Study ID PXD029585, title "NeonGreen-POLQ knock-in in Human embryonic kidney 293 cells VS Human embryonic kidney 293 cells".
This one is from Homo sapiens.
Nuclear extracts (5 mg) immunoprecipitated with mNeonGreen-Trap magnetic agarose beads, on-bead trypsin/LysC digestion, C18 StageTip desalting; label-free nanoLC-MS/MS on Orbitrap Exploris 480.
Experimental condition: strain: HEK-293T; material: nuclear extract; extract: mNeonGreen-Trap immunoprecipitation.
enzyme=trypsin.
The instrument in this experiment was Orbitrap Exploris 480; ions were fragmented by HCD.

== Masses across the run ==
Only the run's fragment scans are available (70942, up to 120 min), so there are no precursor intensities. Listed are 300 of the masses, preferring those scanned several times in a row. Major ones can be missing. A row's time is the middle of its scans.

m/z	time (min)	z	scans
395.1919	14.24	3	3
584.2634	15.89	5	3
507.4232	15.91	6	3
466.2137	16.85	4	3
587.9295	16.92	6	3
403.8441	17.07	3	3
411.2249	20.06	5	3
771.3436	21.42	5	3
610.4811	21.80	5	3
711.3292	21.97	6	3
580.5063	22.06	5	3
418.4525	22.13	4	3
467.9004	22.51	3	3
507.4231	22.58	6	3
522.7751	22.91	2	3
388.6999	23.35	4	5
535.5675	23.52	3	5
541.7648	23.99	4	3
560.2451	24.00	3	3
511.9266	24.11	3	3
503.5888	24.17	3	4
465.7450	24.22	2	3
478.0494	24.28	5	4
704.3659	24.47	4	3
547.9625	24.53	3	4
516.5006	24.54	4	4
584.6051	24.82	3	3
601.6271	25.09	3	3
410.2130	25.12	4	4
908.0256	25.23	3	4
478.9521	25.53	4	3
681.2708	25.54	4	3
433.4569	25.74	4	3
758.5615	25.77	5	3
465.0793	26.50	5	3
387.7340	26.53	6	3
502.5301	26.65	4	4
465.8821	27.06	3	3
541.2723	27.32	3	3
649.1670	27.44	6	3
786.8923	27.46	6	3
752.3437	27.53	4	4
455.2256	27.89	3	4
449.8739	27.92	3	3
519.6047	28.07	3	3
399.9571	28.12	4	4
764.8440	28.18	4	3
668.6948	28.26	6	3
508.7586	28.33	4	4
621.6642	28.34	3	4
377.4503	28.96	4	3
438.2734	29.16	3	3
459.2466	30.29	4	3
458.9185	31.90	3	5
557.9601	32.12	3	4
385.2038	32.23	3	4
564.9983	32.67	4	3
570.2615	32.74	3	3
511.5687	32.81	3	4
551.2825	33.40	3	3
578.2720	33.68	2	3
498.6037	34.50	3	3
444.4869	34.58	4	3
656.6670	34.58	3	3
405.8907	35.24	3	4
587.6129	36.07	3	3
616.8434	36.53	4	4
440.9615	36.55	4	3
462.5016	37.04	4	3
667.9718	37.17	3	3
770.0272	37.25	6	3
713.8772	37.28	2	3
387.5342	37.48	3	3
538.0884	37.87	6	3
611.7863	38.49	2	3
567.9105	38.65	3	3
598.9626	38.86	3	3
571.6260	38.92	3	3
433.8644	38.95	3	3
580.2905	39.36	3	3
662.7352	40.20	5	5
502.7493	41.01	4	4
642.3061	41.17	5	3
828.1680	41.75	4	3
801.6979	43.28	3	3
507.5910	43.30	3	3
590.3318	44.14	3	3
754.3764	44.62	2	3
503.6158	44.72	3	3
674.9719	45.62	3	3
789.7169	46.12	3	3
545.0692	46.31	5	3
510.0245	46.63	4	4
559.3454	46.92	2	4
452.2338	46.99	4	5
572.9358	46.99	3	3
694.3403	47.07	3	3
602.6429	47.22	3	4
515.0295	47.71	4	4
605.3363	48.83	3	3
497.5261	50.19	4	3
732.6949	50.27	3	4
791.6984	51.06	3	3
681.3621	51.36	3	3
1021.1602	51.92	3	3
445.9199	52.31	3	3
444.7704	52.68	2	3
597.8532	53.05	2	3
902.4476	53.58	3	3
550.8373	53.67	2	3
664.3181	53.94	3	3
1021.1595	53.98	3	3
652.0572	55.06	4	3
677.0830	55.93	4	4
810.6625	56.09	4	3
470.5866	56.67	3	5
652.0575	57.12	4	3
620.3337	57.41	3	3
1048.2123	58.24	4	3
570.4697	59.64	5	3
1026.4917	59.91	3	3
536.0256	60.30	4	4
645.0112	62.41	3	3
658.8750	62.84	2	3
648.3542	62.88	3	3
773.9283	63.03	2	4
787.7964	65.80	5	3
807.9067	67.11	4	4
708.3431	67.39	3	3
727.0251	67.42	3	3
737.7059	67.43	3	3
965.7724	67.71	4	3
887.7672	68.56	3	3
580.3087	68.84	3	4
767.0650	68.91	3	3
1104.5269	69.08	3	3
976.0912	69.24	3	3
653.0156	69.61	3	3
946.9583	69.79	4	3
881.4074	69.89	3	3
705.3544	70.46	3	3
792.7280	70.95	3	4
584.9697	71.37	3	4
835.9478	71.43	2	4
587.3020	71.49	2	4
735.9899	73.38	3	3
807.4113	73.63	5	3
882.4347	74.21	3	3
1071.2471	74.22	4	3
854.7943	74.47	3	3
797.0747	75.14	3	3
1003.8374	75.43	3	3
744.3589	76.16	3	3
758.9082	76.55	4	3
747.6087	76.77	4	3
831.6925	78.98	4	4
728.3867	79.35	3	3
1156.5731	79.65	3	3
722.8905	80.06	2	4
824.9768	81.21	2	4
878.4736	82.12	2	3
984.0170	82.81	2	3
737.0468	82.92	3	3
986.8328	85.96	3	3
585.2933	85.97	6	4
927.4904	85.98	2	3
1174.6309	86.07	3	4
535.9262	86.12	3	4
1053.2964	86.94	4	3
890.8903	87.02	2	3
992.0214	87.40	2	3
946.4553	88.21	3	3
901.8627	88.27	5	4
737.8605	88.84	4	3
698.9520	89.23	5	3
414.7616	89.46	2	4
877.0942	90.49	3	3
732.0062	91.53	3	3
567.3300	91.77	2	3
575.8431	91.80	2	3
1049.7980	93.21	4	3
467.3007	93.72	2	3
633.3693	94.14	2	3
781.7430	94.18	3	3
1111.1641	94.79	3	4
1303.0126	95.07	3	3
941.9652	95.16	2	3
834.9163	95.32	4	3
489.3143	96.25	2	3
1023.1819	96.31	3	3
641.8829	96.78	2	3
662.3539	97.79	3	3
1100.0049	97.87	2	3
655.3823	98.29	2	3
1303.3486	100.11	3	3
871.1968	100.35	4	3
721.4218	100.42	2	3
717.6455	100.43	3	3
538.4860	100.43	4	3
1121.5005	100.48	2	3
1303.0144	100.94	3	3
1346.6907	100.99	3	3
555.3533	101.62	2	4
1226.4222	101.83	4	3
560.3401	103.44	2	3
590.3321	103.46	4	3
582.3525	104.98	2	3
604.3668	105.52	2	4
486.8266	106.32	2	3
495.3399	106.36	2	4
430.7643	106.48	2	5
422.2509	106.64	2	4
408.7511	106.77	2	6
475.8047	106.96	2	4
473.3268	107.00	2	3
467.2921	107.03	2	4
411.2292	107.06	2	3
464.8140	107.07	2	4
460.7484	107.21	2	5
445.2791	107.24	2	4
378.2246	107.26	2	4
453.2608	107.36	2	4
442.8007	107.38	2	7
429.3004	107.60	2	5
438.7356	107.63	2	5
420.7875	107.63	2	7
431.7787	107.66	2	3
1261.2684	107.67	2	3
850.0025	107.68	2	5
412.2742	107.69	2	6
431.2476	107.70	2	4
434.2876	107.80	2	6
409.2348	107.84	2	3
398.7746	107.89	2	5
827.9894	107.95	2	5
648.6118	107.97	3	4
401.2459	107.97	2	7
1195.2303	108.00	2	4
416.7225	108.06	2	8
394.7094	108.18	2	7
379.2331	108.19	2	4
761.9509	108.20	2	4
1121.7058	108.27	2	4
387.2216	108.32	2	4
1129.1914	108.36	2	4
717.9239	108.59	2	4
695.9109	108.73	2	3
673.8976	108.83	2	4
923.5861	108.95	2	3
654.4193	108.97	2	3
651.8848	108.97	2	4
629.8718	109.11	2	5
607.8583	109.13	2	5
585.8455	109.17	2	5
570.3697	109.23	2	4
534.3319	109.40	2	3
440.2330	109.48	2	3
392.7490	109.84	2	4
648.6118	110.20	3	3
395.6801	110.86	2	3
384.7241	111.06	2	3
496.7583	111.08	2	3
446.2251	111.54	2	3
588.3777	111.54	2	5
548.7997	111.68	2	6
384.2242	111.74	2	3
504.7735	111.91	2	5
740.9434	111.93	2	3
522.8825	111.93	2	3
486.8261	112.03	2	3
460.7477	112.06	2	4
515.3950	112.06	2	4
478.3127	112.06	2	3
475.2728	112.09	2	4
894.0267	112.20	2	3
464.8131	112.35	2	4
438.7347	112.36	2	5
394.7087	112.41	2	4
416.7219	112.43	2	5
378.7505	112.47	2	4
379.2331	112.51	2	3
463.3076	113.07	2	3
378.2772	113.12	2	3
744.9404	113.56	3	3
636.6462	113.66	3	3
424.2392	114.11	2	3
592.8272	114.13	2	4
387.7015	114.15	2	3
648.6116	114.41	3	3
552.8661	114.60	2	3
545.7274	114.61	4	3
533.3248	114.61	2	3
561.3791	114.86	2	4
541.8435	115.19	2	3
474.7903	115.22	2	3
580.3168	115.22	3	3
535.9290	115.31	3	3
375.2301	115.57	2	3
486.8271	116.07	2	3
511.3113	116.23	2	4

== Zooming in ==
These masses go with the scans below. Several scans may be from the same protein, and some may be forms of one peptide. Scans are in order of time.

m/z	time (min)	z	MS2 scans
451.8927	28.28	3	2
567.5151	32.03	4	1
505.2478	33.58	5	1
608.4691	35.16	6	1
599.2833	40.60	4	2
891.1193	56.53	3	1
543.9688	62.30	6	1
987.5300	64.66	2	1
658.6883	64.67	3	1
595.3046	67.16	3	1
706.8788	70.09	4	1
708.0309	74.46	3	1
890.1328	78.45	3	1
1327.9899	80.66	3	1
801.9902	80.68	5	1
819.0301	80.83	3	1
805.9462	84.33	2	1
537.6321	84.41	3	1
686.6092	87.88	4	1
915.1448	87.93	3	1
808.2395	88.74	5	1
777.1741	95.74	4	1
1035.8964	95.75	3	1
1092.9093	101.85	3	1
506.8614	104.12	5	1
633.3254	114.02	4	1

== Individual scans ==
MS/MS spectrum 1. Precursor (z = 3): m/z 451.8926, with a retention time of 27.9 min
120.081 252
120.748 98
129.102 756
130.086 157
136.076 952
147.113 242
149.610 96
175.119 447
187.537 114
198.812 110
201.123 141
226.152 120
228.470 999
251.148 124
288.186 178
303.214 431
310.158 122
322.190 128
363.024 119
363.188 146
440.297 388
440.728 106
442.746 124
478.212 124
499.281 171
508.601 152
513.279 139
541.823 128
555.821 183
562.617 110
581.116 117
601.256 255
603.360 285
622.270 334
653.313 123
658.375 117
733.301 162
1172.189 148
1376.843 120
Best candidate: LRVAYEGSDSEK
Match confidence: 99%
Alternative assignments: nothing close
Fragment assignments: 129.102 = y1-18, 130.086 = y1-17, 136.076 = Y immonium, 147.113 = y1, 363.188 = y3, 440.297 = b4, 478.212 = y4, 603.360 = b5, 622.270 = y6, 733.301 = y7-18

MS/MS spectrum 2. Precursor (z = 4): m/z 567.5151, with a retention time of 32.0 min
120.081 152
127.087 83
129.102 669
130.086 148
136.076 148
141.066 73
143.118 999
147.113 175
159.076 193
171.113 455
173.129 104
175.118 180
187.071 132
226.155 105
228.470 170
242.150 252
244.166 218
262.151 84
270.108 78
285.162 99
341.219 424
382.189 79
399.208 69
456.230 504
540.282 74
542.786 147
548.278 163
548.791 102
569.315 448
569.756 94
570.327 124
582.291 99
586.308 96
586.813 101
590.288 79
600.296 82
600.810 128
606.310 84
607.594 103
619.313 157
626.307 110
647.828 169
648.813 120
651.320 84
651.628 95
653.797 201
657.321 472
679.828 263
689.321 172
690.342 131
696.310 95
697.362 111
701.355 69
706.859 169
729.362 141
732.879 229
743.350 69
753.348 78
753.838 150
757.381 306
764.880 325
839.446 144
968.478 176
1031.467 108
Best candidate: KDAPVDHLGTEHCYDSSAPPK
Match confidence: 99%
Alternative assignments: nothing close
Fragment assignments: 129.102 = y1-18, 130.086 = y1-17, 136.076 = Y immonium, 147.113 = y1, 171.113 = y3^2, 226.155 = y2-18, 244.166 = y2, 341.219 = y3, 382.189 = b7^2, 582.291 = b11^2, 586.308 = y6, 626.307 = b6, 651.628 = y18^3, 696.310 = y13^2, 701.355 = y7
Looks chimeric with: GIAVM[Oxidation]DKEGNVLGHSR (3+, m/z 566.96): 175.118 = y1, 242.150 = b3, 262.151 = y2, 399.208 = y3, 456.230 = y4, 569.315 = y5, 839.446 = y8

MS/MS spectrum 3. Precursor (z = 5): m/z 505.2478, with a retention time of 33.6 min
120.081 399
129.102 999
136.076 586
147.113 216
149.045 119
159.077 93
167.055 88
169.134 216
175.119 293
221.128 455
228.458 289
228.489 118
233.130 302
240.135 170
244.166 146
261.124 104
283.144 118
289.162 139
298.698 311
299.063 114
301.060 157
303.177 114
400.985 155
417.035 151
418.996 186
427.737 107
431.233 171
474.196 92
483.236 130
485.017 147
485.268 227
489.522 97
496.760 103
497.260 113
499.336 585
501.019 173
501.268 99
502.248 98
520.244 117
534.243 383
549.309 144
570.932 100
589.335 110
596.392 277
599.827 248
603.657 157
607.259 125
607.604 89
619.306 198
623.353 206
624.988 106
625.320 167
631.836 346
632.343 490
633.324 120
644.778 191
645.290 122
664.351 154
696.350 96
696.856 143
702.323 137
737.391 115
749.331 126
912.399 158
Compared with scan 2, the neutral mass is about 255.17 Da heavier. Moved by the same mass, divided by the ion's charge: scan 2's y2 to 499.336 (y4 here), y3 to 596.392 (y5 here), y3^2 to 298.698 (y5^2 here).
Best candidate: KDAPVDHLGTEHCYDSSAPPKVR
Match confidence: 60%
Alternative assignments: none of these, probability 40%
Fragment assignments: 136.076 = Y immonium, 175.119 = y1, 298.698 = y5^2, 499.336 = y4, 596.392 = y5, 702.323 = b13^2

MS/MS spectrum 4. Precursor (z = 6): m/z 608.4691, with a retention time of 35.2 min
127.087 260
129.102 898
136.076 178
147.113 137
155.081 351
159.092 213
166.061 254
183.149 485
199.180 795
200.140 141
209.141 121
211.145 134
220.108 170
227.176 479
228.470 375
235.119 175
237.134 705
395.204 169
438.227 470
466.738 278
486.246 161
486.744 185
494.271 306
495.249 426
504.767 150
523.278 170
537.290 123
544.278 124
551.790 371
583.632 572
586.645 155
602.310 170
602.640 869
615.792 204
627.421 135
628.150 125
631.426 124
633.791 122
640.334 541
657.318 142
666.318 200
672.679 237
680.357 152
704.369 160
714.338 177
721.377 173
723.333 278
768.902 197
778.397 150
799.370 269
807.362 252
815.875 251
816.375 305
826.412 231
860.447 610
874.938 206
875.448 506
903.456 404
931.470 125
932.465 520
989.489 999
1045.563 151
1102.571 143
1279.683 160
Best candidate: VHSAVWNGNHGATNQGPLGPDEKPHLGPGPSHQPR
Match confidence: 99%
Alternative assignments: nothing close
Fragment assignments: 127.087 = GP-28 internal, 155.081 = GP internal, 159.092 = W immonium, 183.149 = PL-28 internal, 209.141 = a2, 211.145 = PL internal, 235.119 = PH internal, 237.134 = b2, 395.204 = b4, 438.227 = y8^2, 466.738 = y9^2, 494.271 = b5, 523.278 = y10^2, 537.290 = y4, 583.632 = y16^3, 602.640 = y17^3, 615.792 = b12^2, 640.334 = y12^2, 657.318 = b13-18^2, 666.318 = b13^2, 672.679 = y19^3, 680.357 = b6, 714.338 = b14-18^2, 721.377 = y6, 723.333 = b14^2, 768.902 = y14^2, 778.397 = y7, 807.362 = b16-17^2, 815.875 = b16^2, 816.375 = b16^2 isotope, 826.412 = y15^2, 874.938 = y16^2, 875.448 = y8, 903.456 = y17^2, 932.465 = y9, 989.489 = y29^3, 1045.563 = y10, 1279.683 = y12

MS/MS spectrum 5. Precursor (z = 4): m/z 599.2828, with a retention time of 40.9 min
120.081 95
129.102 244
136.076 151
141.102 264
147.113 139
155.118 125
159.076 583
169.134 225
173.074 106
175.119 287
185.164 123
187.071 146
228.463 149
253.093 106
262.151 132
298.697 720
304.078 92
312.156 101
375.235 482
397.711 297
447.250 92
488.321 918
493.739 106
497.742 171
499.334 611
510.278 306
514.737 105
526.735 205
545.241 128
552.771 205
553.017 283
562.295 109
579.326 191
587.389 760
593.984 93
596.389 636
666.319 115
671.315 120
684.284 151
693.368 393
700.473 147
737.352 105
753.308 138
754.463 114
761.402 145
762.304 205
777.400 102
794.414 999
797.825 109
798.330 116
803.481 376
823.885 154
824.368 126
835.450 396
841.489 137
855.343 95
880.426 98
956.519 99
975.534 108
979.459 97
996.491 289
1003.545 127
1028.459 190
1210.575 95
Best candidate: DAPVDHLGTEHCYDSSAPPKVR
Match confidence: 90%
Alternative assignments: nothing close
Fragment assignments: 136.076 = Y immonium, 159.076 = a2, 175.119 = y1, 187.071 = b2, 298.697 = y5^2, 312.156 = PVD internal, 499.334 = y4, 552.771 = y20^4, 553.017 = y20^4 isotope, 562.295 = PVDHL internal, 596.389 = y5, 671.315 = y18^3, 754.463 = y7, 823.885 = y15^2, 841.489 = y8, 855.343 = b16-18^2, 880.426 = y16^2, 956.519 = y9

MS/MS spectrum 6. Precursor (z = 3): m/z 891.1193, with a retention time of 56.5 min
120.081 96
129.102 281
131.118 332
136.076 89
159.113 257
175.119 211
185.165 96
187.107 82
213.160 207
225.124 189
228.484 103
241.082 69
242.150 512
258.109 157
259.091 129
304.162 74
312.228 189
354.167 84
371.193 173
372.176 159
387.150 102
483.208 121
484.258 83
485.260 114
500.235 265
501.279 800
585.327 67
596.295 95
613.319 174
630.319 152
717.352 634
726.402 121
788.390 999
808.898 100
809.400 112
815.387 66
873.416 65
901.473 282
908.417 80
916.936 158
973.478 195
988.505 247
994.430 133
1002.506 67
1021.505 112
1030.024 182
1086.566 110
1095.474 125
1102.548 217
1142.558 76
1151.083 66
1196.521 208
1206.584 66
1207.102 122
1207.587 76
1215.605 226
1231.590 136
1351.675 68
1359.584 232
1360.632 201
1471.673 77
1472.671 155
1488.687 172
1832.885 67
Best candidate: LQEEILLSEKQEENSLASEPQTR
Match confidence: 99%
Alternative assignments: nothing close
Fragment assignments: 175.119 = y1, 225.124 = b2-17, 241.082 = EE-18 internal, 242.150 = b2, 258.109 = QE internal, 259.091 = EE internal, 354.167 = b3-17, 371.193 = b3, 372.176 = EEI internal, 387.150 = QEE internal, 483.208 = b4-17, 485.260 = EEIL internal, 500.235 = b4, 501.279 = y4, 585.327 = a5, 596.295 = b5-17, 613.319 = b5, 630.319 = y5, 717.352 = y6, 726.402 = b6, 788.390 = y7, 808.898 = y14^2, 809.400 = y14^2 isotope, 873.416 = y15^2, 901.473 = y8, 908.417 = y16-17^2, 916.936 = y16^2, 973.478 = y17^2, 988.505 = y9, 1030.024 = y18^2, 1086.566 = y19^2, 1102.548 = y10, 1151.083 = y20^2, 1215.605 = y21^2, 1231.590 = y11, 1360.632 = y12, 1471.673 = y13-17, 1488.687 = y13

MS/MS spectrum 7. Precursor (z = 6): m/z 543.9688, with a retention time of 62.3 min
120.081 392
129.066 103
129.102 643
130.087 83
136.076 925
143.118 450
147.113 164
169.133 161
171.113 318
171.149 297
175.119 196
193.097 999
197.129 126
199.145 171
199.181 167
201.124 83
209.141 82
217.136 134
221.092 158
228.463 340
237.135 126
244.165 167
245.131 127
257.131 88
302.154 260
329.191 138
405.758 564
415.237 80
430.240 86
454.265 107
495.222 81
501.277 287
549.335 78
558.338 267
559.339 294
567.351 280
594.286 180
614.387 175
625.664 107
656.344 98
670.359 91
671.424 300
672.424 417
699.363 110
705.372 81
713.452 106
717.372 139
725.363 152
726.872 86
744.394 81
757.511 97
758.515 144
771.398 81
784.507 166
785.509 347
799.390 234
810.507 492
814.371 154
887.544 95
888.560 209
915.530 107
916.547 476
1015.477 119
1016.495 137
Best candidate: GYEEVHVPALKPKPFGSEEQLLPVEKLPK
Match confidence: 90%
Alternative assignments: nothing close
Fragment assignments: 120.081 = F immonium, 129.102 = y1-18, 130.087 = y1-17, 136.076 = Y immonium, 147.113 = y1, 193.097 = a2, 221.092 = b2, 244.165 = y2, 405.758 = y7^2, 454.265 = PVEK internal, 495.222 = EEVH internal, 567.351 = PVEKL internal, 614.387 = y5, 713.452 = y6, 810.507 = y7, 814.371 = b7
Looks chimeric with: AVMLIQAAIR (2+, m/z 543.33): 171.113 = b2, 175.119 = y1, 302.154 = b3, 415.237 = b4, 558.338 = y5, 671.424 = y6, 784.507 = y7

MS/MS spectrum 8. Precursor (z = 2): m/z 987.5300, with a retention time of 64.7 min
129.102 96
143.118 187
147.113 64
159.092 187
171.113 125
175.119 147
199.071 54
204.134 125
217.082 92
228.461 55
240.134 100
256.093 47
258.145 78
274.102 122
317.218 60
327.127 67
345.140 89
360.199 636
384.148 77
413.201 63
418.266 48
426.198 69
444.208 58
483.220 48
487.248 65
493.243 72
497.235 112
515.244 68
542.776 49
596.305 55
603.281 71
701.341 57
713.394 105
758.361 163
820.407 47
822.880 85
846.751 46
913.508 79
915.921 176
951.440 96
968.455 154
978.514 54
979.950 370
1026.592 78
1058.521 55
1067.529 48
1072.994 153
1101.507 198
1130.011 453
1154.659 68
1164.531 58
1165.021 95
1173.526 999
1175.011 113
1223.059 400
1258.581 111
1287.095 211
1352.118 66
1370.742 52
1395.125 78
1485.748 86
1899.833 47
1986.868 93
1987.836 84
Best candidate: ARGLTVDSILQTDDATLGK
Match confidence: 90%
Alternative assignments: nothing close
Fragment assignments: 129.102 = y1-18, 147.113 = y1, 204.134 = y2, 317.218 = y3, 418.266 = y4, 701.341 = y7-18, 713.394 = b7, 820.407 = y8, 913.508 = b9, 978.514 = prec-18^2, 1026.592 = b10, 1154.659 = b11, 1485.748 = b14
Looks chimeric with: GLSEGAVSGGWGAWENSTEVPREAGDGQR (3+, m/z 987.13): 171.113 = b2, 175.119 = y1, 258.145 = b3, 360.199 = y3, 444.208 = b5, 515.244 = b6, 603.281 = y6

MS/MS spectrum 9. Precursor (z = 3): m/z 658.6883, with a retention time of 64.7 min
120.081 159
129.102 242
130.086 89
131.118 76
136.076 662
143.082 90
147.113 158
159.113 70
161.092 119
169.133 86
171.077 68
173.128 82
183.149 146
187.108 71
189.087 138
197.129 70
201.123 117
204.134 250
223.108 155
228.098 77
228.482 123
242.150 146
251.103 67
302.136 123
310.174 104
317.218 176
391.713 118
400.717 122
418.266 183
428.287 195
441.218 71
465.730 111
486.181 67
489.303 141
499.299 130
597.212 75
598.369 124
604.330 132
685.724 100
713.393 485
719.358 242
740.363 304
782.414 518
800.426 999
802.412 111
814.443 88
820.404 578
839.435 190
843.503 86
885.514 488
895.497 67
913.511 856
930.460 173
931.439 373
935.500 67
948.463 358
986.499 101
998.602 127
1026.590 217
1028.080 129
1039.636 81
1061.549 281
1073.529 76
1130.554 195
Same neutral mass as scan 8, in a different charge state and at about the same time. The peaks in common include scan 8's b7, b9, b10, y1, y2, y3, y4 and y8.
Best candidate: ARGLTVDSILQTDDATLGK
Match confidence: 99%
Alternative assignments: nothing close
Fragment assignments: 129.102 = y1-18, 130.086 = y1-17, 147.113 = y1, 159.113 = y3^2, 187.108 = y2-17, 201.123 = y4-17^2, 204.134 = y2, 242.150 = LQ internal, 302.136 = VDS internal, 317.218 = y3, 391.713 = b8-18^2, 400.717 = b8^2, 418.266 = y4, 465.730 = y9-18^2, 489.303 = y5, 499.299 = b5, 598.369 = b6, 604.330 = y6, 713.393 = b7, 719.358 = y7, 782.414 = b8-18, 800.426 = b8, 820.404 = y8, 885.514 = a9, 895.497 = b9-18, 913.511 = b9, 930.460 = y9-18, 931.439 = y9-17, 948.463 = y9, 998.602 = a10, 1026.590 = b10, 1061.549 = y10

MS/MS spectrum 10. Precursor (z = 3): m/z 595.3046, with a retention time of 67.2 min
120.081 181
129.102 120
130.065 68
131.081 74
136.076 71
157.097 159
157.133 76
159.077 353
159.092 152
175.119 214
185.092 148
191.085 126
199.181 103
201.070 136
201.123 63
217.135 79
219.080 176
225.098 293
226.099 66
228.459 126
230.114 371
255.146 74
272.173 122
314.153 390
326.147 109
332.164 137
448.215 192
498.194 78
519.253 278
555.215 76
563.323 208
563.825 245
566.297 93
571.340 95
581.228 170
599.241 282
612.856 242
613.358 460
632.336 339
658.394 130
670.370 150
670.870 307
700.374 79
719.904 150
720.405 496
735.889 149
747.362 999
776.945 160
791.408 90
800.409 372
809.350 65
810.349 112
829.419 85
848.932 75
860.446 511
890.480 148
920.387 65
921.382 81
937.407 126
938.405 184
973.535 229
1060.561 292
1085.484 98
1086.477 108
Best candidate: SPEETRAALEEWLPR
Match confidence: 99%
Alternative assignments: nothing close
Fragment assignments: 157.097 = a2, 159.092 = W immonium, 175.119 = y1, 185.092 = b2, 255.146 = y2-17, 272.173 = y2, 566.297 = y14^3, 571.340 = y4, 700.374 = y5, 735.889 = y12^2, 791.408 = y13-18^2, 800.409 = y13^2, 829.419 = y6, 848.932 = y14^2

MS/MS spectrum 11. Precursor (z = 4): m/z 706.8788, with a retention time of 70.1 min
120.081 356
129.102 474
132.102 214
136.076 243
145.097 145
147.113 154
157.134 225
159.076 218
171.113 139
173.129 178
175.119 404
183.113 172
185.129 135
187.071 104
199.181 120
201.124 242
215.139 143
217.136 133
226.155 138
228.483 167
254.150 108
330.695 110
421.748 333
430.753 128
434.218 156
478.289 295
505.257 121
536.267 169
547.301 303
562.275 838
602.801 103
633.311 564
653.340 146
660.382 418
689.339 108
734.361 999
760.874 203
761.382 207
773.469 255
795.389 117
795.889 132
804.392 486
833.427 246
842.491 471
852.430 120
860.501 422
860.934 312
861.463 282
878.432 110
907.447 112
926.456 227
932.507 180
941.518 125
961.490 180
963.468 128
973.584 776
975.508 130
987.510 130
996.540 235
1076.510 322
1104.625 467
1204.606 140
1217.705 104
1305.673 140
Best candidate: RYQVLLSLMLSSQTKDQVTAGAMQR
Match confidence: 99%
Alternative assignments: nothing close
Fragment assignments: 136.076 = Y immonium, 173.129 = LS-28 internal, 175.119 = y1, 183.113 = LS-18 internal, 201.124 = LS internal, 330.695 = b5^2, 421.748 = b7-18^2, 430.753 = b7^2, 434.218 = y3, 478.289 = b8-18^2, 505.257 = y4, 547.301 = b4, 562.275 = y5, 602.801 = y11^2, 633.311 = y6, 653.340 = y12^2, 660.382 = b5, 734.361 = y7, 760.874 = y14^2, 761.382 = y14^2 isotope, 773.469 = b6, 795.389 = y15-18^2, 795.889 = y15-17^2, 804.392 = y15^2, 833.427 = y8, 842.491 = b7-18, 852.430 = y16-17^2, 860.501 = b7, 860.934 = y16^2, 926.456 = y17^2, 932.507 = b16^2, 961.490 = y9, 973.584 = b8, 987.510 = b17-18^2, 996.540 = b17^2, 1076.510 = y10, 1104.625 = b9, 1204.606 = y11, 1217.705 = b10, 1305.673 = y12

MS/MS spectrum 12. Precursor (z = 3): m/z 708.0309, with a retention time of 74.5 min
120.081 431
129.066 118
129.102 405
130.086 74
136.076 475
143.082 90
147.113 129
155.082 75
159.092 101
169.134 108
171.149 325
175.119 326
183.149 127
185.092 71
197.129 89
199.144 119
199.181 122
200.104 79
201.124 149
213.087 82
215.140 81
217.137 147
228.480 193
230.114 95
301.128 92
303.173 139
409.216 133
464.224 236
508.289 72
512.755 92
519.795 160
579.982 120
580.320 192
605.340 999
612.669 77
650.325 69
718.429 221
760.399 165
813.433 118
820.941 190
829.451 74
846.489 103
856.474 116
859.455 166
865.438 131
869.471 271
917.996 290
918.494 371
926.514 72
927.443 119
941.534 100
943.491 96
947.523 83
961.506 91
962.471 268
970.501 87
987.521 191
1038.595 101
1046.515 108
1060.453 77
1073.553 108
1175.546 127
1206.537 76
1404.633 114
Best candidate: VVSDRWLSCETQLPVSFR
Match confidence: 99%
Alternative assignments: nothing close
Fragment assignments: 120.081 = F immonium, 159.092 = W immonium, 171.149 = a2, 175.119 = y1, 199.144 = b2, 303.173 = y5^2, 409.216 = y3, 508.289 = y4, 605.340 = y5, 718.429 = y6, 829.451 = y7-17, 846.489 = y7, 856.474 = b7, 943.491 = b8, 947.523 = y8, 962.471 = y16^2, 1046.515 = b9, 1175.546 = b10, 1404.633 = b12

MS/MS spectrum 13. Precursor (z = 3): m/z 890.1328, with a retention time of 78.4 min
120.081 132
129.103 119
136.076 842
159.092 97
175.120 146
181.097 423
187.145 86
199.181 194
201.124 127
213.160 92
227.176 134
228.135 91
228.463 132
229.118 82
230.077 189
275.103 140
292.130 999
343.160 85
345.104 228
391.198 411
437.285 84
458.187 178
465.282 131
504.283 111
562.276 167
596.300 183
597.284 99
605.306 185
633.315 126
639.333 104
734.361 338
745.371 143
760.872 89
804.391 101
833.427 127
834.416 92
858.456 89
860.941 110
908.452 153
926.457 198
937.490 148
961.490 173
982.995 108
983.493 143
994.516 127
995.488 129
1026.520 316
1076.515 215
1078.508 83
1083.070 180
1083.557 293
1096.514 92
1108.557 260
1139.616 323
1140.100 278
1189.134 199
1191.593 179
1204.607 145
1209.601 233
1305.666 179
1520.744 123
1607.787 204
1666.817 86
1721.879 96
Compared with scan 11, this peptide measures about 156.11 Da lighter. Recurring here: that scan's y9, y10, y11, y12, y14^2, y15^2, y16^2 and y17^2. Moved by the same mass: that scan's b4 to 391.198 (b3 here), b5 to 504.283 (b4 here).
Best candidate: YQVLLSLMLSSQTKDQVTAGAMQR
Match confidence: 99%
Alternative assignments: nothing close
Fragment assignments: 136.076 = Y immonium, 175.120 = y1, 199.181 = LL-28 internal, 201.124 = LS internal, 213.160 = VL internal, 227.176 = LL internal, 228.135 = QV internal, 275.103 = b2-17, 292.130 = b2, 343.160 = DQV internal, 391.198 = b3, 504.283 = b4, 562.276 = y5, 633.315 = y6, 734.361 = y7, 760.872 = y14^2, 804.391 = y15^2, 833.427 = y8, 860.941 = y16^2, 926.457 = y17^2, 961.490 = y9, 982.995 = y18^2, 983.493 = y18^2 isotope, 1026.520 = y19^2, 1076.515 = y10, 1083.070 = y20^2, 1139.616 = y21^2, 1189.134 = y22^2, 1204.607 = y11, 1305.666 = y12, 1520.744 = y14, 1607.787 = y15

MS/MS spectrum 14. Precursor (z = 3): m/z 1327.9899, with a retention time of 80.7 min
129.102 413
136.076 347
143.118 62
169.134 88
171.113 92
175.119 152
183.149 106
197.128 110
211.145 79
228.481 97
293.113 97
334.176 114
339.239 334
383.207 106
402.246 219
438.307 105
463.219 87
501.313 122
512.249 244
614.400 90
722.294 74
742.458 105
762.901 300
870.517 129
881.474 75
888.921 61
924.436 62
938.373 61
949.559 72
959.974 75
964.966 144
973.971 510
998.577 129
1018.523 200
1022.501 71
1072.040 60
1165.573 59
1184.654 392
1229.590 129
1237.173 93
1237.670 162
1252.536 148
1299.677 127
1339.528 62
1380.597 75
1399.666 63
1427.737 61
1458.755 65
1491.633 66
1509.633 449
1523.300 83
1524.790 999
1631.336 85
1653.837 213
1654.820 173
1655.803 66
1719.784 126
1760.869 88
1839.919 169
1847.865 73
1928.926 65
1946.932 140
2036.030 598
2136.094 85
Best candidate: VAYEGSDSEKGEGAEPLKVPVWEPQDWQQQLVNIR
Match confidence: 99%
Alternative assignments: nothing close
Fragment assignments: 136.076 = Y immonium, 143.118 = a2, 169.134 = VP-28 internal, 171.113 = b2, 175.119 = y1, 183.149 = PL-28 internal, 197.128 = VP internal, 211.145 = PL internal, 293.113 = YE internal, 334.176 = b3, 339.239 = PLK internal, 383.207 = PVW internal, 402.246 = y3, 438.307 = PLKV internal, 463.219 = b4, 501.313 = y4, 512.249 = PVWE internal, 614.400 = y5, 722.294 = b7, 742.458 = y6, 762.901 = y12^2, 870.517 = y7, 924.436 = b18^2, 938.373 = b9, 964.966 = b19-18^2, 973.971 = b19^2, 998.577 = y8, 1018.523 = y16^2, 1022.501 = b20^2, 1072.040 = b21^2, 1184.654 = y9, 1229.590 = b23^2, 1237.173 = y20^2, 1237.670 = y20^2 isotope, 1252.536 = b12, 1299.677 = y10, 1380.597 = b14, 1399.666 = b26^2, 1427.737 = y11, 1458.755 = y25^2, 1491.633 = b15-18, 1509.633 = b15, 1524.790 = y12, 1653.837 = y13, 1719.784 = b17, 1839.919 = y14, 1847.865 = b18, 1928.926 = b19-18, 1946.932 = b19, 2036.030 = y16

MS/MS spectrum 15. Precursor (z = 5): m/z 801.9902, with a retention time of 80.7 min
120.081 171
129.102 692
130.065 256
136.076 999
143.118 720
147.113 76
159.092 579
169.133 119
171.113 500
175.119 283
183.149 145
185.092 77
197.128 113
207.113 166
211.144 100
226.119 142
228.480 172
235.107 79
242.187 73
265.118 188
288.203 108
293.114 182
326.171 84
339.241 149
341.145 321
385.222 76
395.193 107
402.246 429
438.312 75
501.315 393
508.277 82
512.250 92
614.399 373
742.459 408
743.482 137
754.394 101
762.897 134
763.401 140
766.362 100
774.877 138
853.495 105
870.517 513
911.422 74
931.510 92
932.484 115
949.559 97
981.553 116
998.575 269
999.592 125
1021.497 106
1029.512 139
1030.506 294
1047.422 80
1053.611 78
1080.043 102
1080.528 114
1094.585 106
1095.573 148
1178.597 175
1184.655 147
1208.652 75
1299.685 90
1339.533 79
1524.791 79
Best candidate: VAYEGSDSEKGEGAEPLKVPVWEPQDWQQQLVNIR with an aluminium ion in place of three protons (+23.958 Da) (unlocalised)
Match confidence: 40%
Alternative assignments: none of these, probability 60%
Fragment assignments: 136.076 = Y immonium, 143.118 = a2, 159.092 = W immonium, 169.133 = VP-28 internal, 171.113 = b2, 175.119 = y1, 183.149 = PL-28 internal, 197.128 = VP internal, 207.113 = AY-28 internal, 211.144 = PL internal, 226.119 = PQ internal, 235.107 = AY internal, 242.187 = LK internal, 265.118 = YE-28 internal, 288.203 = y2, 293.114 = YE internal, 339.241 = PLK internal, 341.145 = PQD internal, 385.222 = y3-17, 402.246 = y3, 438.312 = PLKV internal, 501.315 = y4, 614.399 = y5, 742.459 = y6, 754.394 = y12-17^2, 762.897 = y12^2, 763.401 = y12^2 isotope, 853.495 = y7-17, 870.517 = y7, 981.553 = y8-17, 998.575 = y8, 1021.497 = y16-18^2, 1030.506 = y16^2, 1080.043 = y17^2, 1184.655 = y9, 1299.685 = y10, 1524.791 = y12

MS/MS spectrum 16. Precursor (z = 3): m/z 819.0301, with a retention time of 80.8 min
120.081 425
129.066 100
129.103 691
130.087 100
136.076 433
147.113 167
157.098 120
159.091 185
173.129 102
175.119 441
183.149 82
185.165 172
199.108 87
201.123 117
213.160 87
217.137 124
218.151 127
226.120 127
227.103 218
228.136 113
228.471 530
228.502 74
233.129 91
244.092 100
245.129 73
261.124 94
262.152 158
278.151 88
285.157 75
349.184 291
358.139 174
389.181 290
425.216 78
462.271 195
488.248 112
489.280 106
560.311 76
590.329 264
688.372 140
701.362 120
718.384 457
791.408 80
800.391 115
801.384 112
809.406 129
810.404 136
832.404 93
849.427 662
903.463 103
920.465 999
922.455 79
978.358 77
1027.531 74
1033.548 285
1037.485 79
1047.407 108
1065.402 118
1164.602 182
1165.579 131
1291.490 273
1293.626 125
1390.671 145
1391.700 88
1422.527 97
Best candidate: GVQGGDSMMDSPEMIAMQQLSSR
Match confidence: 99%
Alternative assignments: nothing close
Fragment assignments: 129.103 = a2, 157.098 = b2, 173.129 = LS-28 internal, 175.119 = y1, 199.108 = PE-28 internal, 201.123 = LS internal, 227.103 = PE internal, 228.136 = VQ internal, 245.129 = y2-17, 262.152 = y2, 285.157 = b3, 349.184 = y3, 358.139 = QGGD internal, 425.216 = y7^2, 462.271 = y4, 590.329 = y5, 701.362 = y6-17, 718.384 = y6, 832.404 = y7-17, 849.427 = y7, 920.465 = y8, 978.358 = b10, 1033.548 = y9, 1047.407 = b11-18, 1065.402 = b11, 1164.602 = y10, 1291.490 = b13, 1293.626 = y11, 1390.671 = y12, 1422.527 = b14

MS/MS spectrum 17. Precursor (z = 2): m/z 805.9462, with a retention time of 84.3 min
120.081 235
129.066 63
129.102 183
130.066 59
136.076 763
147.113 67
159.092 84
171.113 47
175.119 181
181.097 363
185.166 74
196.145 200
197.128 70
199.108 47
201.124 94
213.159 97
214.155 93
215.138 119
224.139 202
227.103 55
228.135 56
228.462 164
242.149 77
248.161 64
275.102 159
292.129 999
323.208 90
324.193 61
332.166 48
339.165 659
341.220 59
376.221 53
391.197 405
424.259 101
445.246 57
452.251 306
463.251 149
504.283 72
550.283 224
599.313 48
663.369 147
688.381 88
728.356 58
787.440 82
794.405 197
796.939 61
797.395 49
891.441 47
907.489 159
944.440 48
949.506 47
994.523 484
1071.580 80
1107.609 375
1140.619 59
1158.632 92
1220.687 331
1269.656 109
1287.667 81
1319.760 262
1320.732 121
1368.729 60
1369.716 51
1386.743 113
Against scan 13, this peptide measures about 1057.50 Da lighter. Recurring here: scan 13's b2, b3 and b4. Moved by the same mass: that scan's y11 to 147.113 (y1 here), y12 to 248.161 (y2 here), y14 to 463.251 (y4 here), y15 to 550.283 (y5 here).
Best candidate: YQVLLSLMLSSQTK
Match confidence: 99%
Alternative assignments: nothing close
Fragment assignments: 129.102 = y1-18, 136.076 = Y immonium, 147.113 = y1, 185.166 = VL-28 internal, 201.124 = LS internal, 213.159 = VL internal, 228.135 = QV internal, 248.161 = y2, 275.102 = b2-17, 292.129 = b2, 332.166 = SLM internal, 341.220 = QVL internal, 376.221 = y3, 391.197 = b3, 445.246 = y4-18, 463.251 = y4, 504.283 = b4, 550.283 = y5, 663.369 = y6, 794.405 = y7, 796.939 = prec-18^2, 907.489 = y8, 994.523 = y9, 1107.609 = y10, 1220.687 = y11, 1319.760 = y12

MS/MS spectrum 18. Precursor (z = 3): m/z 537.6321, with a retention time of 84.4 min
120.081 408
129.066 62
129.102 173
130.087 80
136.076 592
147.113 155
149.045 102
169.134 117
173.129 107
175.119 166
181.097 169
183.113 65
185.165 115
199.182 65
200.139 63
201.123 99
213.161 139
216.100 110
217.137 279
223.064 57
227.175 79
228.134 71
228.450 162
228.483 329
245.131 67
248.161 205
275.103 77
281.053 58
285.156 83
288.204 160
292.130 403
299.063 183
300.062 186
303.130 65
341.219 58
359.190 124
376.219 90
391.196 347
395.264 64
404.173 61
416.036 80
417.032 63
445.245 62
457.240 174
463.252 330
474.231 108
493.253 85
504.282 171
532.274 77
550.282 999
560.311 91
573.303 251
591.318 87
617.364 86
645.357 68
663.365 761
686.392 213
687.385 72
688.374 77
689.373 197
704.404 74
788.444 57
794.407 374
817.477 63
Same neutral mass as scan 17, in a different charge state and at about the same time. The peaks in common include scan 17's b4, y1, y2, y3, y4, y5, y6 and y7.
Best candidate: YQVLLSLMLSSQTK
Match confidence: 99%
Alternative assignments: nothing close
Fragment assignments: 129.102 = y1-18, 130.087 = y1-17, 136.076 = Y immonium, 147.113 = y1, 173.129 = LS-28 internal, 183.113 = LS-18 internal, 185.165 = VL-28 internal, 199.182 = LL-28 internal, 200.139 = QV-28 internal, 201.123 = LS internal, 213.161 = VL internal, 216.100 = SQ internal, 217.137 = LM-28 internal, 227.175 = LL internal, 228.134 = QV internal, 245.131 = LM internal, 248.161 = y2, 275.103 = b2-17, 292.130 = b2, 303.130 = SSQ internal, 341.219 = QVL internal, 359.190 = y3-17, 376.219 = y3, 391.196 = b3, 445.245 = y4-18, 463.252 = y4, 504.282 = b4, 532.274 = y5-18, 550.282 = y5, 617.364 = b5, 645.357 = y6-18, 663.365 = y6, 686.392 = b6-18, 704.404 = b6, 794.407 = y7, 817.477 = b7

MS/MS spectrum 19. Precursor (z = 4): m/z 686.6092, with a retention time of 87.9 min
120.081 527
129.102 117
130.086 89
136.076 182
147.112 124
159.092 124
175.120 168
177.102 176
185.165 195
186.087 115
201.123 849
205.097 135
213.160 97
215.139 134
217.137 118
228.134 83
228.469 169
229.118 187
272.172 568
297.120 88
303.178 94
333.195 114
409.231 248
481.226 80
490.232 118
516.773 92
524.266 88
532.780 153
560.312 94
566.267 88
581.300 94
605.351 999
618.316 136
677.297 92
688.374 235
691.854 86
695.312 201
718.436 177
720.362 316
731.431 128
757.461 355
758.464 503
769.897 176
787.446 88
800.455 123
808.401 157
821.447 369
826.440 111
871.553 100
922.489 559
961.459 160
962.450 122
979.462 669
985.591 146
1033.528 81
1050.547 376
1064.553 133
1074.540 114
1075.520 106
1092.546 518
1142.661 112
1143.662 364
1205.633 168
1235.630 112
Best candidate: ELWHEINGLLVGFGQQTCLPVHPR
Match confidence: 99%
Alternative assignments: nothing close
Fragment assignments: 120.081 = F immonium, 159.092 = W immonium, 175.120 = y1, 177.102 = GF-28 internal, 185.165 = LV-28 internal, 186.087 = GQ internal, 205.097 = GF internal, 213.160 = LV internal, 215.139 = a2, 228.134 = IN internal, 272.172 = y2, 303.178 = y5^2, 409.231 = y3, 481.226 = b8-18^2, 490.232 = b8^2, 516.773 = y9-18^2, 566.267 = b4, 581.300 = y10-17^2, 605.351 = y5, 618.316 = y11^2, 677.297 = b5-18, 691.854 = y12^2, 695.312 = b5, 718.436 = y6, 720.362 = y13^2, 769.897 = y14^2, 808.401 = b6, 821.447 = y7, 826.440 = y15^2, 922.489 = y8, 961.459 = b8-18, 962.450 = b8-17, 979.462 = b8, 1033.528 = y9-17, 1050.547 = y9, 1064.553 = a9, 1074.540 = b9-18, 1075.520 = b9-17, 1092.546 = b9, 1205.633 = b10, 1235.630 = y11

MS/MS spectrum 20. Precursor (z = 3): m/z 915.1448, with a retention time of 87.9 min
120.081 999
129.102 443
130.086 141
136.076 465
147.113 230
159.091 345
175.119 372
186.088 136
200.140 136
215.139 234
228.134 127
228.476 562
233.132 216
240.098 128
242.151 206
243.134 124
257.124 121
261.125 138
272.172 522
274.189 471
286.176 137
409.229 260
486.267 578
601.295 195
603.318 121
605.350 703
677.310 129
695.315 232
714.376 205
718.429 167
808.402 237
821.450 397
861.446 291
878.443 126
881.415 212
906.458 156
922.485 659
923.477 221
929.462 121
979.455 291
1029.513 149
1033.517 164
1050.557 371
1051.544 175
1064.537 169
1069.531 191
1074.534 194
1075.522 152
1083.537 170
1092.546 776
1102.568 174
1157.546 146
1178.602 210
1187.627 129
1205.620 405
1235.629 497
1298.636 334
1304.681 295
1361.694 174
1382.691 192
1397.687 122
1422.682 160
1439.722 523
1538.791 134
Same neutral mass as scan 19, at another charge and at about the same time. The peaks in common include that scan's y2, y3, y5, y6, y7, y8, y9 and y11.
Best candidate: ELWHEINGLLVGFGQQTCLPVHPR
Match confidence: 99%
Alternative assignments: nothing close
Fragment assignments: 120.081 = F immonium, 159.091 = W immonium, 175.119 = y1, 186.088 = GQ internal, 200.140 = IN-28 internal, 215.139 = a2, 228.134 = IN internal, 243.134 = b2, 257.124 = QQ internal, 272.172 = y2, 409.229 = y3, 603.318 = b10^2, 605.350 = y5, 677.310 = b5-18, 695.315 = b5, 718.429 = y6, 808.402 = b6, 821.450 = y7, 922.485 = y8, 979.455 = b8, 1033.517 = y9-17, 1050.557 = y9, 1074.534 = b9-18, 1075.522 = b9-17, 1092.546 = b9, 1178.602 = y10, 1187.627 = b10-18, 1205.620 = b10, 1235.629 = y11, 1304.681 = b11, 1382.691 = y12, 1422.682 = y13-17, 1439.722 = y13, 1538.791 = y14

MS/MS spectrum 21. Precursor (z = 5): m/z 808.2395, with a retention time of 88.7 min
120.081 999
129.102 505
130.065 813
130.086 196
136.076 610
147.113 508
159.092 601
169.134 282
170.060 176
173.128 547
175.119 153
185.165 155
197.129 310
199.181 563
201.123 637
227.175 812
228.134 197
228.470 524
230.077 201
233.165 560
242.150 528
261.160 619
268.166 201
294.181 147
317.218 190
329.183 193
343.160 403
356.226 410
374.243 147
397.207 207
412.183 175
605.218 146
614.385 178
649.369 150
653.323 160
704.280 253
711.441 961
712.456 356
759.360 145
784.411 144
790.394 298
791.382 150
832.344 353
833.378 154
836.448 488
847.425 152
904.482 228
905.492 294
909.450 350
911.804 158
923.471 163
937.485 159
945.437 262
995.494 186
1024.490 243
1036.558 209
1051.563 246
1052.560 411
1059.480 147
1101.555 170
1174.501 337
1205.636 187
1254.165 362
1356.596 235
Best candidate: LLLPVAEYFSGVQLPPHLSPFVTEKEGDYVPPEKLK
Match confidence: 60%
Alternative assignments: none of these, probability 40%
Fragment assignments: 120.081 = F immonium, 129.102 = y1-18, 130.086 = y1-17, 136.076 = Y immonium, 147.113 = y1, 199.181 = a2, 227.175 = b2, 268.166 = PVA internal, 294.181 = VPP internal, 356.226 = y6^2, 397.207 = PVAE internal, 614.385 = y5, 711.441 = y6, 836.448 = y22^3, 1205.636 = y21^2, 1254.165 = y22^2

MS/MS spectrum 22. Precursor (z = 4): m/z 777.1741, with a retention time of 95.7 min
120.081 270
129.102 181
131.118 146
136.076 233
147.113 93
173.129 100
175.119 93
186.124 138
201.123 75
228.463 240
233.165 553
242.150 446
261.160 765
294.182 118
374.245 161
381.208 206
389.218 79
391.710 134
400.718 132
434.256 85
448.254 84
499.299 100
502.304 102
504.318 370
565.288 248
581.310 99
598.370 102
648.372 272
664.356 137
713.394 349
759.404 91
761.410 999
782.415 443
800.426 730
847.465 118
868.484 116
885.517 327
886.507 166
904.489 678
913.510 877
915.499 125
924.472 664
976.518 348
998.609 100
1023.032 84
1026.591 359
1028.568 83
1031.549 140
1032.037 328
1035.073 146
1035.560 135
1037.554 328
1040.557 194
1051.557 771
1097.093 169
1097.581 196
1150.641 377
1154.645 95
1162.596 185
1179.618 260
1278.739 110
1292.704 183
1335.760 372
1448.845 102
Compared with scan 8, this peptide measures about 1131.62 Da heavier. Shared peaks include scan 8's b7, b9, b10 and b11. Shifted by that mass: that scan's y1 to 1278.739 (y10 here), y2 to 1335.760 (y11 here), y3 to 1448.845 (y12 here).
Best candidate: ARGLTVDSILQTDDATLGKLIYPVGFWR
Match confidence: 99%
Alternative assignments: nothing close
Fragment assignments: 120.081 = F immonium, 136.076 = Y immonium, 173.129 = TV-28 internal, 175.119 = y1, 186.124 = GK internal, 201.123 = TV internal, 242.150 = LQ internal, 381.208 = y6^2, 391.710 = b8-18^2, 400.718 = b8^2, 448.254 = b9-18^2, 499.299 = b5, 565.288 = y4, 598.370 = b6, 664.356 = y5, 713.394 = b7, 761.410 = y6, 800.426 = b8, 868.484 = y15^2, 885.517 = a9, 913.510 = b9, 924.472 = y7, 976.518 = y17^2, 1026.591 = b10, 1031.549 = y18-18^2, 1032.037 = y18-17^2, 1035.073 = b20^2, 1037.554 = y8, 1040.557 = y18^2, 1097.093 = y19^2, 1150.641 = y9, 1154.645 = b11, 1278.739 = y10, 1335.760 = y11, 1448.845 = y12

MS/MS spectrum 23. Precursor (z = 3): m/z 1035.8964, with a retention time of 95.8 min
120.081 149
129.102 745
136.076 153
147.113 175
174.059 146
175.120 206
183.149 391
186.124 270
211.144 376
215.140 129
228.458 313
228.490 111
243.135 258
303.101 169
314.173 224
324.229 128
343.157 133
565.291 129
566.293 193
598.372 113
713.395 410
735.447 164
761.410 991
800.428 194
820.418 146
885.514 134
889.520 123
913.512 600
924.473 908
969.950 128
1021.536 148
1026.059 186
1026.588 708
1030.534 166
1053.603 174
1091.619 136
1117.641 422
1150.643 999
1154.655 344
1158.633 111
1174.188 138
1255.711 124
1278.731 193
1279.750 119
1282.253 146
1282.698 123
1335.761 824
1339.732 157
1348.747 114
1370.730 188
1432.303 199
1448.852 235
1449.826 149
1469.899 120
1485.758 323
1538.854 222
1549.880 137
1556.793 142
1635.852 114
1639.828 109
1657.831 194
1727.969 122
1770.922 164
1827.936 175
Same neutral mass as scan 22, at another charge and at about the same time. Recurring here: that scan's y1, y4, y6, y7, y9, y10, y11 and y12.
Best candidate: ARGLTVDSILQTDDATLGKLIYPVGFWR
Match confidence: 99%
Alternative assignments: nothing close
Fragment assignments: 120.081 = F immonium, 136.076 = Y immonium, 175.120 = y1, 186.124 = GK internal, 215.140 = LT internal, 565.291 = y4, 598.372 = b6, 713.395 = b7, 761.410 = y6, 800.428 = b8, 820.418 = b16-18^2, 885.514 = a9, 913.512 = b9, 924.473 = y7, 1026.059 = b20-18^2, 1026.588 = b10, 1091.619 = b21^2, 1150.643 = y9, 1154.655 = b11, 1255.711 = b12, 1278.731 = y10, 1335.761 = y11, 1370.730 = b13, 1448.852 = y12, 1485.758 = b14, 1549.880 = y13, 1556.793 = b15, 1639.828 = b16-18, 1657.831 = b16, 1770.922 = b17, 1827.936 = b18

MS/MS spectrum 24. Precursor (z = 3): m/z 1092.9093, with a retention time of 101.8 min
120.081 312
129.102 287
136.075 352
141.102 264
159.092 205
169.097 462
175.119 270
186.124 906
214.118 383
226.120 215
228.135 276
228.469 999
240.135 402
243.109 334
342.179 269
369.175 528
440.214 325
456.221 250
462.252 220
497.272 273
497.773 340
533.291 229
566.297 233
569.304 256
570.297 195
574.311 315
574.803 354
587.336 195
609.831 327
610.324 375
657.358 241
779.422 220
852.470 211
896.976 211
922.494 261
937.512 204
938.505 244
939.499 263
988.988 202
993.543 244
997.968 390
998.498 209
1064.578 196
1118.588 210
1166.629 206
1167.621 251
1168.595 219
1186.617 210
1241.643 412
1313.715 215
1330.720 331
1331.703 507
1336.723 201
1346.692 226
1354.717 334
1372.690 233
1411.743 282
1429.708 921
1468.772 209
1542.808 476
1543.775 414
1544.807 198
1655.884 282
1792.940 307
Best candidate: NVQNINLFVVDEVHLIGGENGPVLEVICSR
Match confidence: 90%
Alternative assignments: nothing close
Fragment assignments: 120.081 = F immonium, 175.119 = y1, 186.124 = a2, 214.118 = b2, 228.135 = IGG internal, 342.179 = b3, 456.221 = b4, 569.304 = b5, 896.976 = y17^2, 937.512 = y18-18^2, 1167.621 = y22^2, 1186.617 = y11, 1354.717 = y25^2, 1372.690 = y13, 1429.708 = y14, 1542.808 = y15, 1655.884 = y16, 1792.940 = y17

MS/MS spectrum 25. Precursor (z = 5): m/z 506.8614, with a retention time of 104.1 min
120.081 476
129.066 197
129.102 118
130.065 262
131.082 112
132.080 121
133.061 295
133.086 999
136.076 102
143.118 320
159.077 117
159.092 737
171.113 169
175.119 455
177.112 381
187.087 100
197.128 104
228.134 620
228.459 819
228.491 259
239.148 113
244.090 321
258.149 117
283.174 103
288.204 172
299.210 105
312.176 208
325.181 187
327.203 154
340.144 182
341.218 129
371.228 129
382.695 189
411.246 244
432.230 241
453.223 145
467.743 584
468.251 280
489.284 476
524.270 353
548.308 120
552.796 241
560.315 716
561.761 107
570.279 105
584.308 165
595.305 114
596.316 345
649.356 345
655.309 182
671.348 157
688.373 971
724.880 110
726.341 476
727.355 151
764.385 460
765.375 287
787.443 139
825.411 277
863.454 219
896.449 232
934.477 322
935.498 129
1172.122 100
Best candidate: MAHLAMAVAWGTVSGIAVDTHVHR
Match confidence: 99%
Alternative assignments: nothing close
Fragment assignments: 159.092 = W immonium, 175.119 = y1, 312.176 = y2, 325.181 = y5^2, 340.144 = b3, 341.218 = GIAV internal, 382.695 = y6^2, 411.246 = y3, 432.230 = y7^2, 453.223 = b4, 467.743 = y8^2, 524.270 = b5, 548.308 = y4, 552.796 = y10^2, 570.279 = b11^2, 596.316 = y11^2, 649.356 = y5, 655.309 = b6, 724.880 = y14^2, 726.341 = b7, 764.385 = y6, 825.411 = b8, 863.454 = y7, 896.449 = b9, 934.477 = y8

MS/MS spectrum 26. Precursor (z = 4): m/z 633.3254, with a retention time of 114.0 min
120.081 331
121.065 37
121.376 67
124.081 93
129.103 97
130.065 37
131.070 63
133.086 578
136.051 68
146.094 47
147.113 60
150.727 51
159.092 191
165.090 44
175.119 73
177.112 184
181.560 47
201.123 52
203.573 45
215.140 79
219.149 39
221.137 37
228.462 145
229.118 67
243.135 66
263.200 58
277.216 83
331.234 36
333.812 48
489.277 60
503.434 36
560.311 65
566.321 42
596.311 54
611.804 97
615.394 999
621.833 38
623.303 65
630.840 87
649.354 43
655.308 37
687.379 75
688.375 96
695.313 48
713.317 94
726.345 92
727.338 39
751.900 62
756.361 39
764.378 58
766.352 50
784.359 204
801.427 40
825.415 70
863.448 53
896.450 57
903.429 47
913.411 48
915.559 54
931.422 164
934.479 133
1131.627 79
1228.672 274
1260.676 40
Same neutral mass as scan 25, at another charge, but 10 min later. Shared peaks include that scan's b8, b9, y1, y5, y6, y7, y8 and y11^2.
Best candidate: MAHLAMAVAWGTVSGIAVDTHVHR
Match confidence: 90%
Alternative assignments: nothing close
Fragment assignments: 159.092 = W immonium, 175.119 = y1, 596.311 = y11^2, 611.804 = b12-18^2, 649.354 = y5, 655.308 = b6, 687.379 = y13-18^2, 726.345 = b7, 764.378 = y6, 825.415 = b8, 863.448 = y7, 896.450 = b9, 934.479 = y8

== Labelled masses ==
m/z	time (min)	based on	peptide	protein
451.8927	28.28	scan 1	LRVAYEGSDSEK	NTHL1
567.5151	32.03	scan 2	KDAPVDHLGTEHCYDSSAPPK	NTHL1
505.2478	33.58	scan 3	KDAPVDHLGTEHCYDSSAPPKVR (uncertain)	NTHL1, if the peptide is right
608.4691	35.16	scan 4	VHSAVWNGNHGATNQGPLGPDEKPHLGPGPSHQPR	CECR2
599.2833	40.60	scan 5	DAPVDHLGTEHCYDSSAPPKVR	NTHL1
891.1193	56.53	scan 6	LQEEILLSEKQEENSLASEPQTR	CECR2
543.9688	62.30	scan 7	GYEEVHVPALKPKPFGSEEQLLPVEKLPK	SNRNP200
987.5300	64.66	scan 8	ARGLTVDSILQTDDATLGK	NTHL1
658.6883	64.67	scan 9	ARGLTVDSILQTDDATLGK	NTHL1
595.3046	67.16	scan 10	SPEETRAALEEWLPR	NTHL1
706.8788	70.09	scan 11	RYQVLLSLMLSSQTKDQVTAGAMQR	NTHL1
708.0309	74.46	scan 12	VVSDRWLSCETQLPVSFR	SNRNP200
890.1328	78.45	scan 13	YQVLLSLMLSSQTKDQVTAGAMQR	NTHL1
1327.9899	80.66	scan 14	VAYEGSDSEKGEGAEPLKVPVWEPQDWQQQLVNIR	NTHL1
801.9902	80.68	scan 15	VAYEGSDSEKGEGAEPLKVPVWEPQDWQQQLVNIR with an aluminium ion in place of three protons (+23.958 Da) (unlocalised) (only a guess)	NTHL1, if the peptide is right
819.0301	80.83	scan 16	GVQGGDSMMDSPEMIAMQQLSSR	CECR2
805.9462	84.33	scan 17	YQVLLSLMLSSQTK	NTHL1
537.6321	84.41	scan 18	YQVLLSLMLSSQTK	NTHL1
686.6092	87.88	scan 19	ELWHEINGLLVGFGQQTCLPVHPR	NTHL1
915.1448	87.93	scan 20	ELWHEINGLLVGFGQQTCLPVHPR	NTHL1
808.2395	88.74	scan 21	LLLPVAEYFSGVQLPPHLSPFVTEKEGDYVPPEKLK (uncertain)	PES1, if the peptide is right
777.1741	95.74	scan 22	ARGLTVDSILQTDDATLGKLIYPVGFWR	NTHL1
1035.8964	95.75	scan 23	ARGLTVDSILQTDDATLGKLIYPVGFWR	NTHL1
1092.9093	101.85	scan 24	NVQNINLFVVDEVHLIGGENGPVLEVICSR	SNRNP200
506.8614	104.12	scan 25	MAHLAMAVAWGTVSGIAVDTHVHR	NTHL1
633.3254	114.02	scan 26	MAHLAMAVAWGTVSGIAVDTHVHR	NTHL1

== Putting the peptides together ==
- Scans 1, 2, 5, 8, 9, 10, 11, 13, 14, 17, 18, 19, 20, 22, 23, 25 and 26: 12 peptides of Endonuclease III-like protein 1 (NTHL1, P78549). These scans cover residues 56-92, 98-145, 148-175, 213-236 and 250-288 of its 304 residues. Scans 3 and 15 may belong here too.
- Scans 4, 6 and 16: 3 peptides of Chromatin remodeling regulator CECR2 (CECR2, Q9BXF3). These scans cover residues 210-232, 789-823 and 892-914 of its 1484 residues.
- Scans 7, 12 and 24: 3 peptides of U5 small nuclear ribonucleoprotein 200 kDa helicase (SNRNP200, O75643). These scans cover residues 441-469, 1270-1287 and 1444-1473 of its 2136 residues.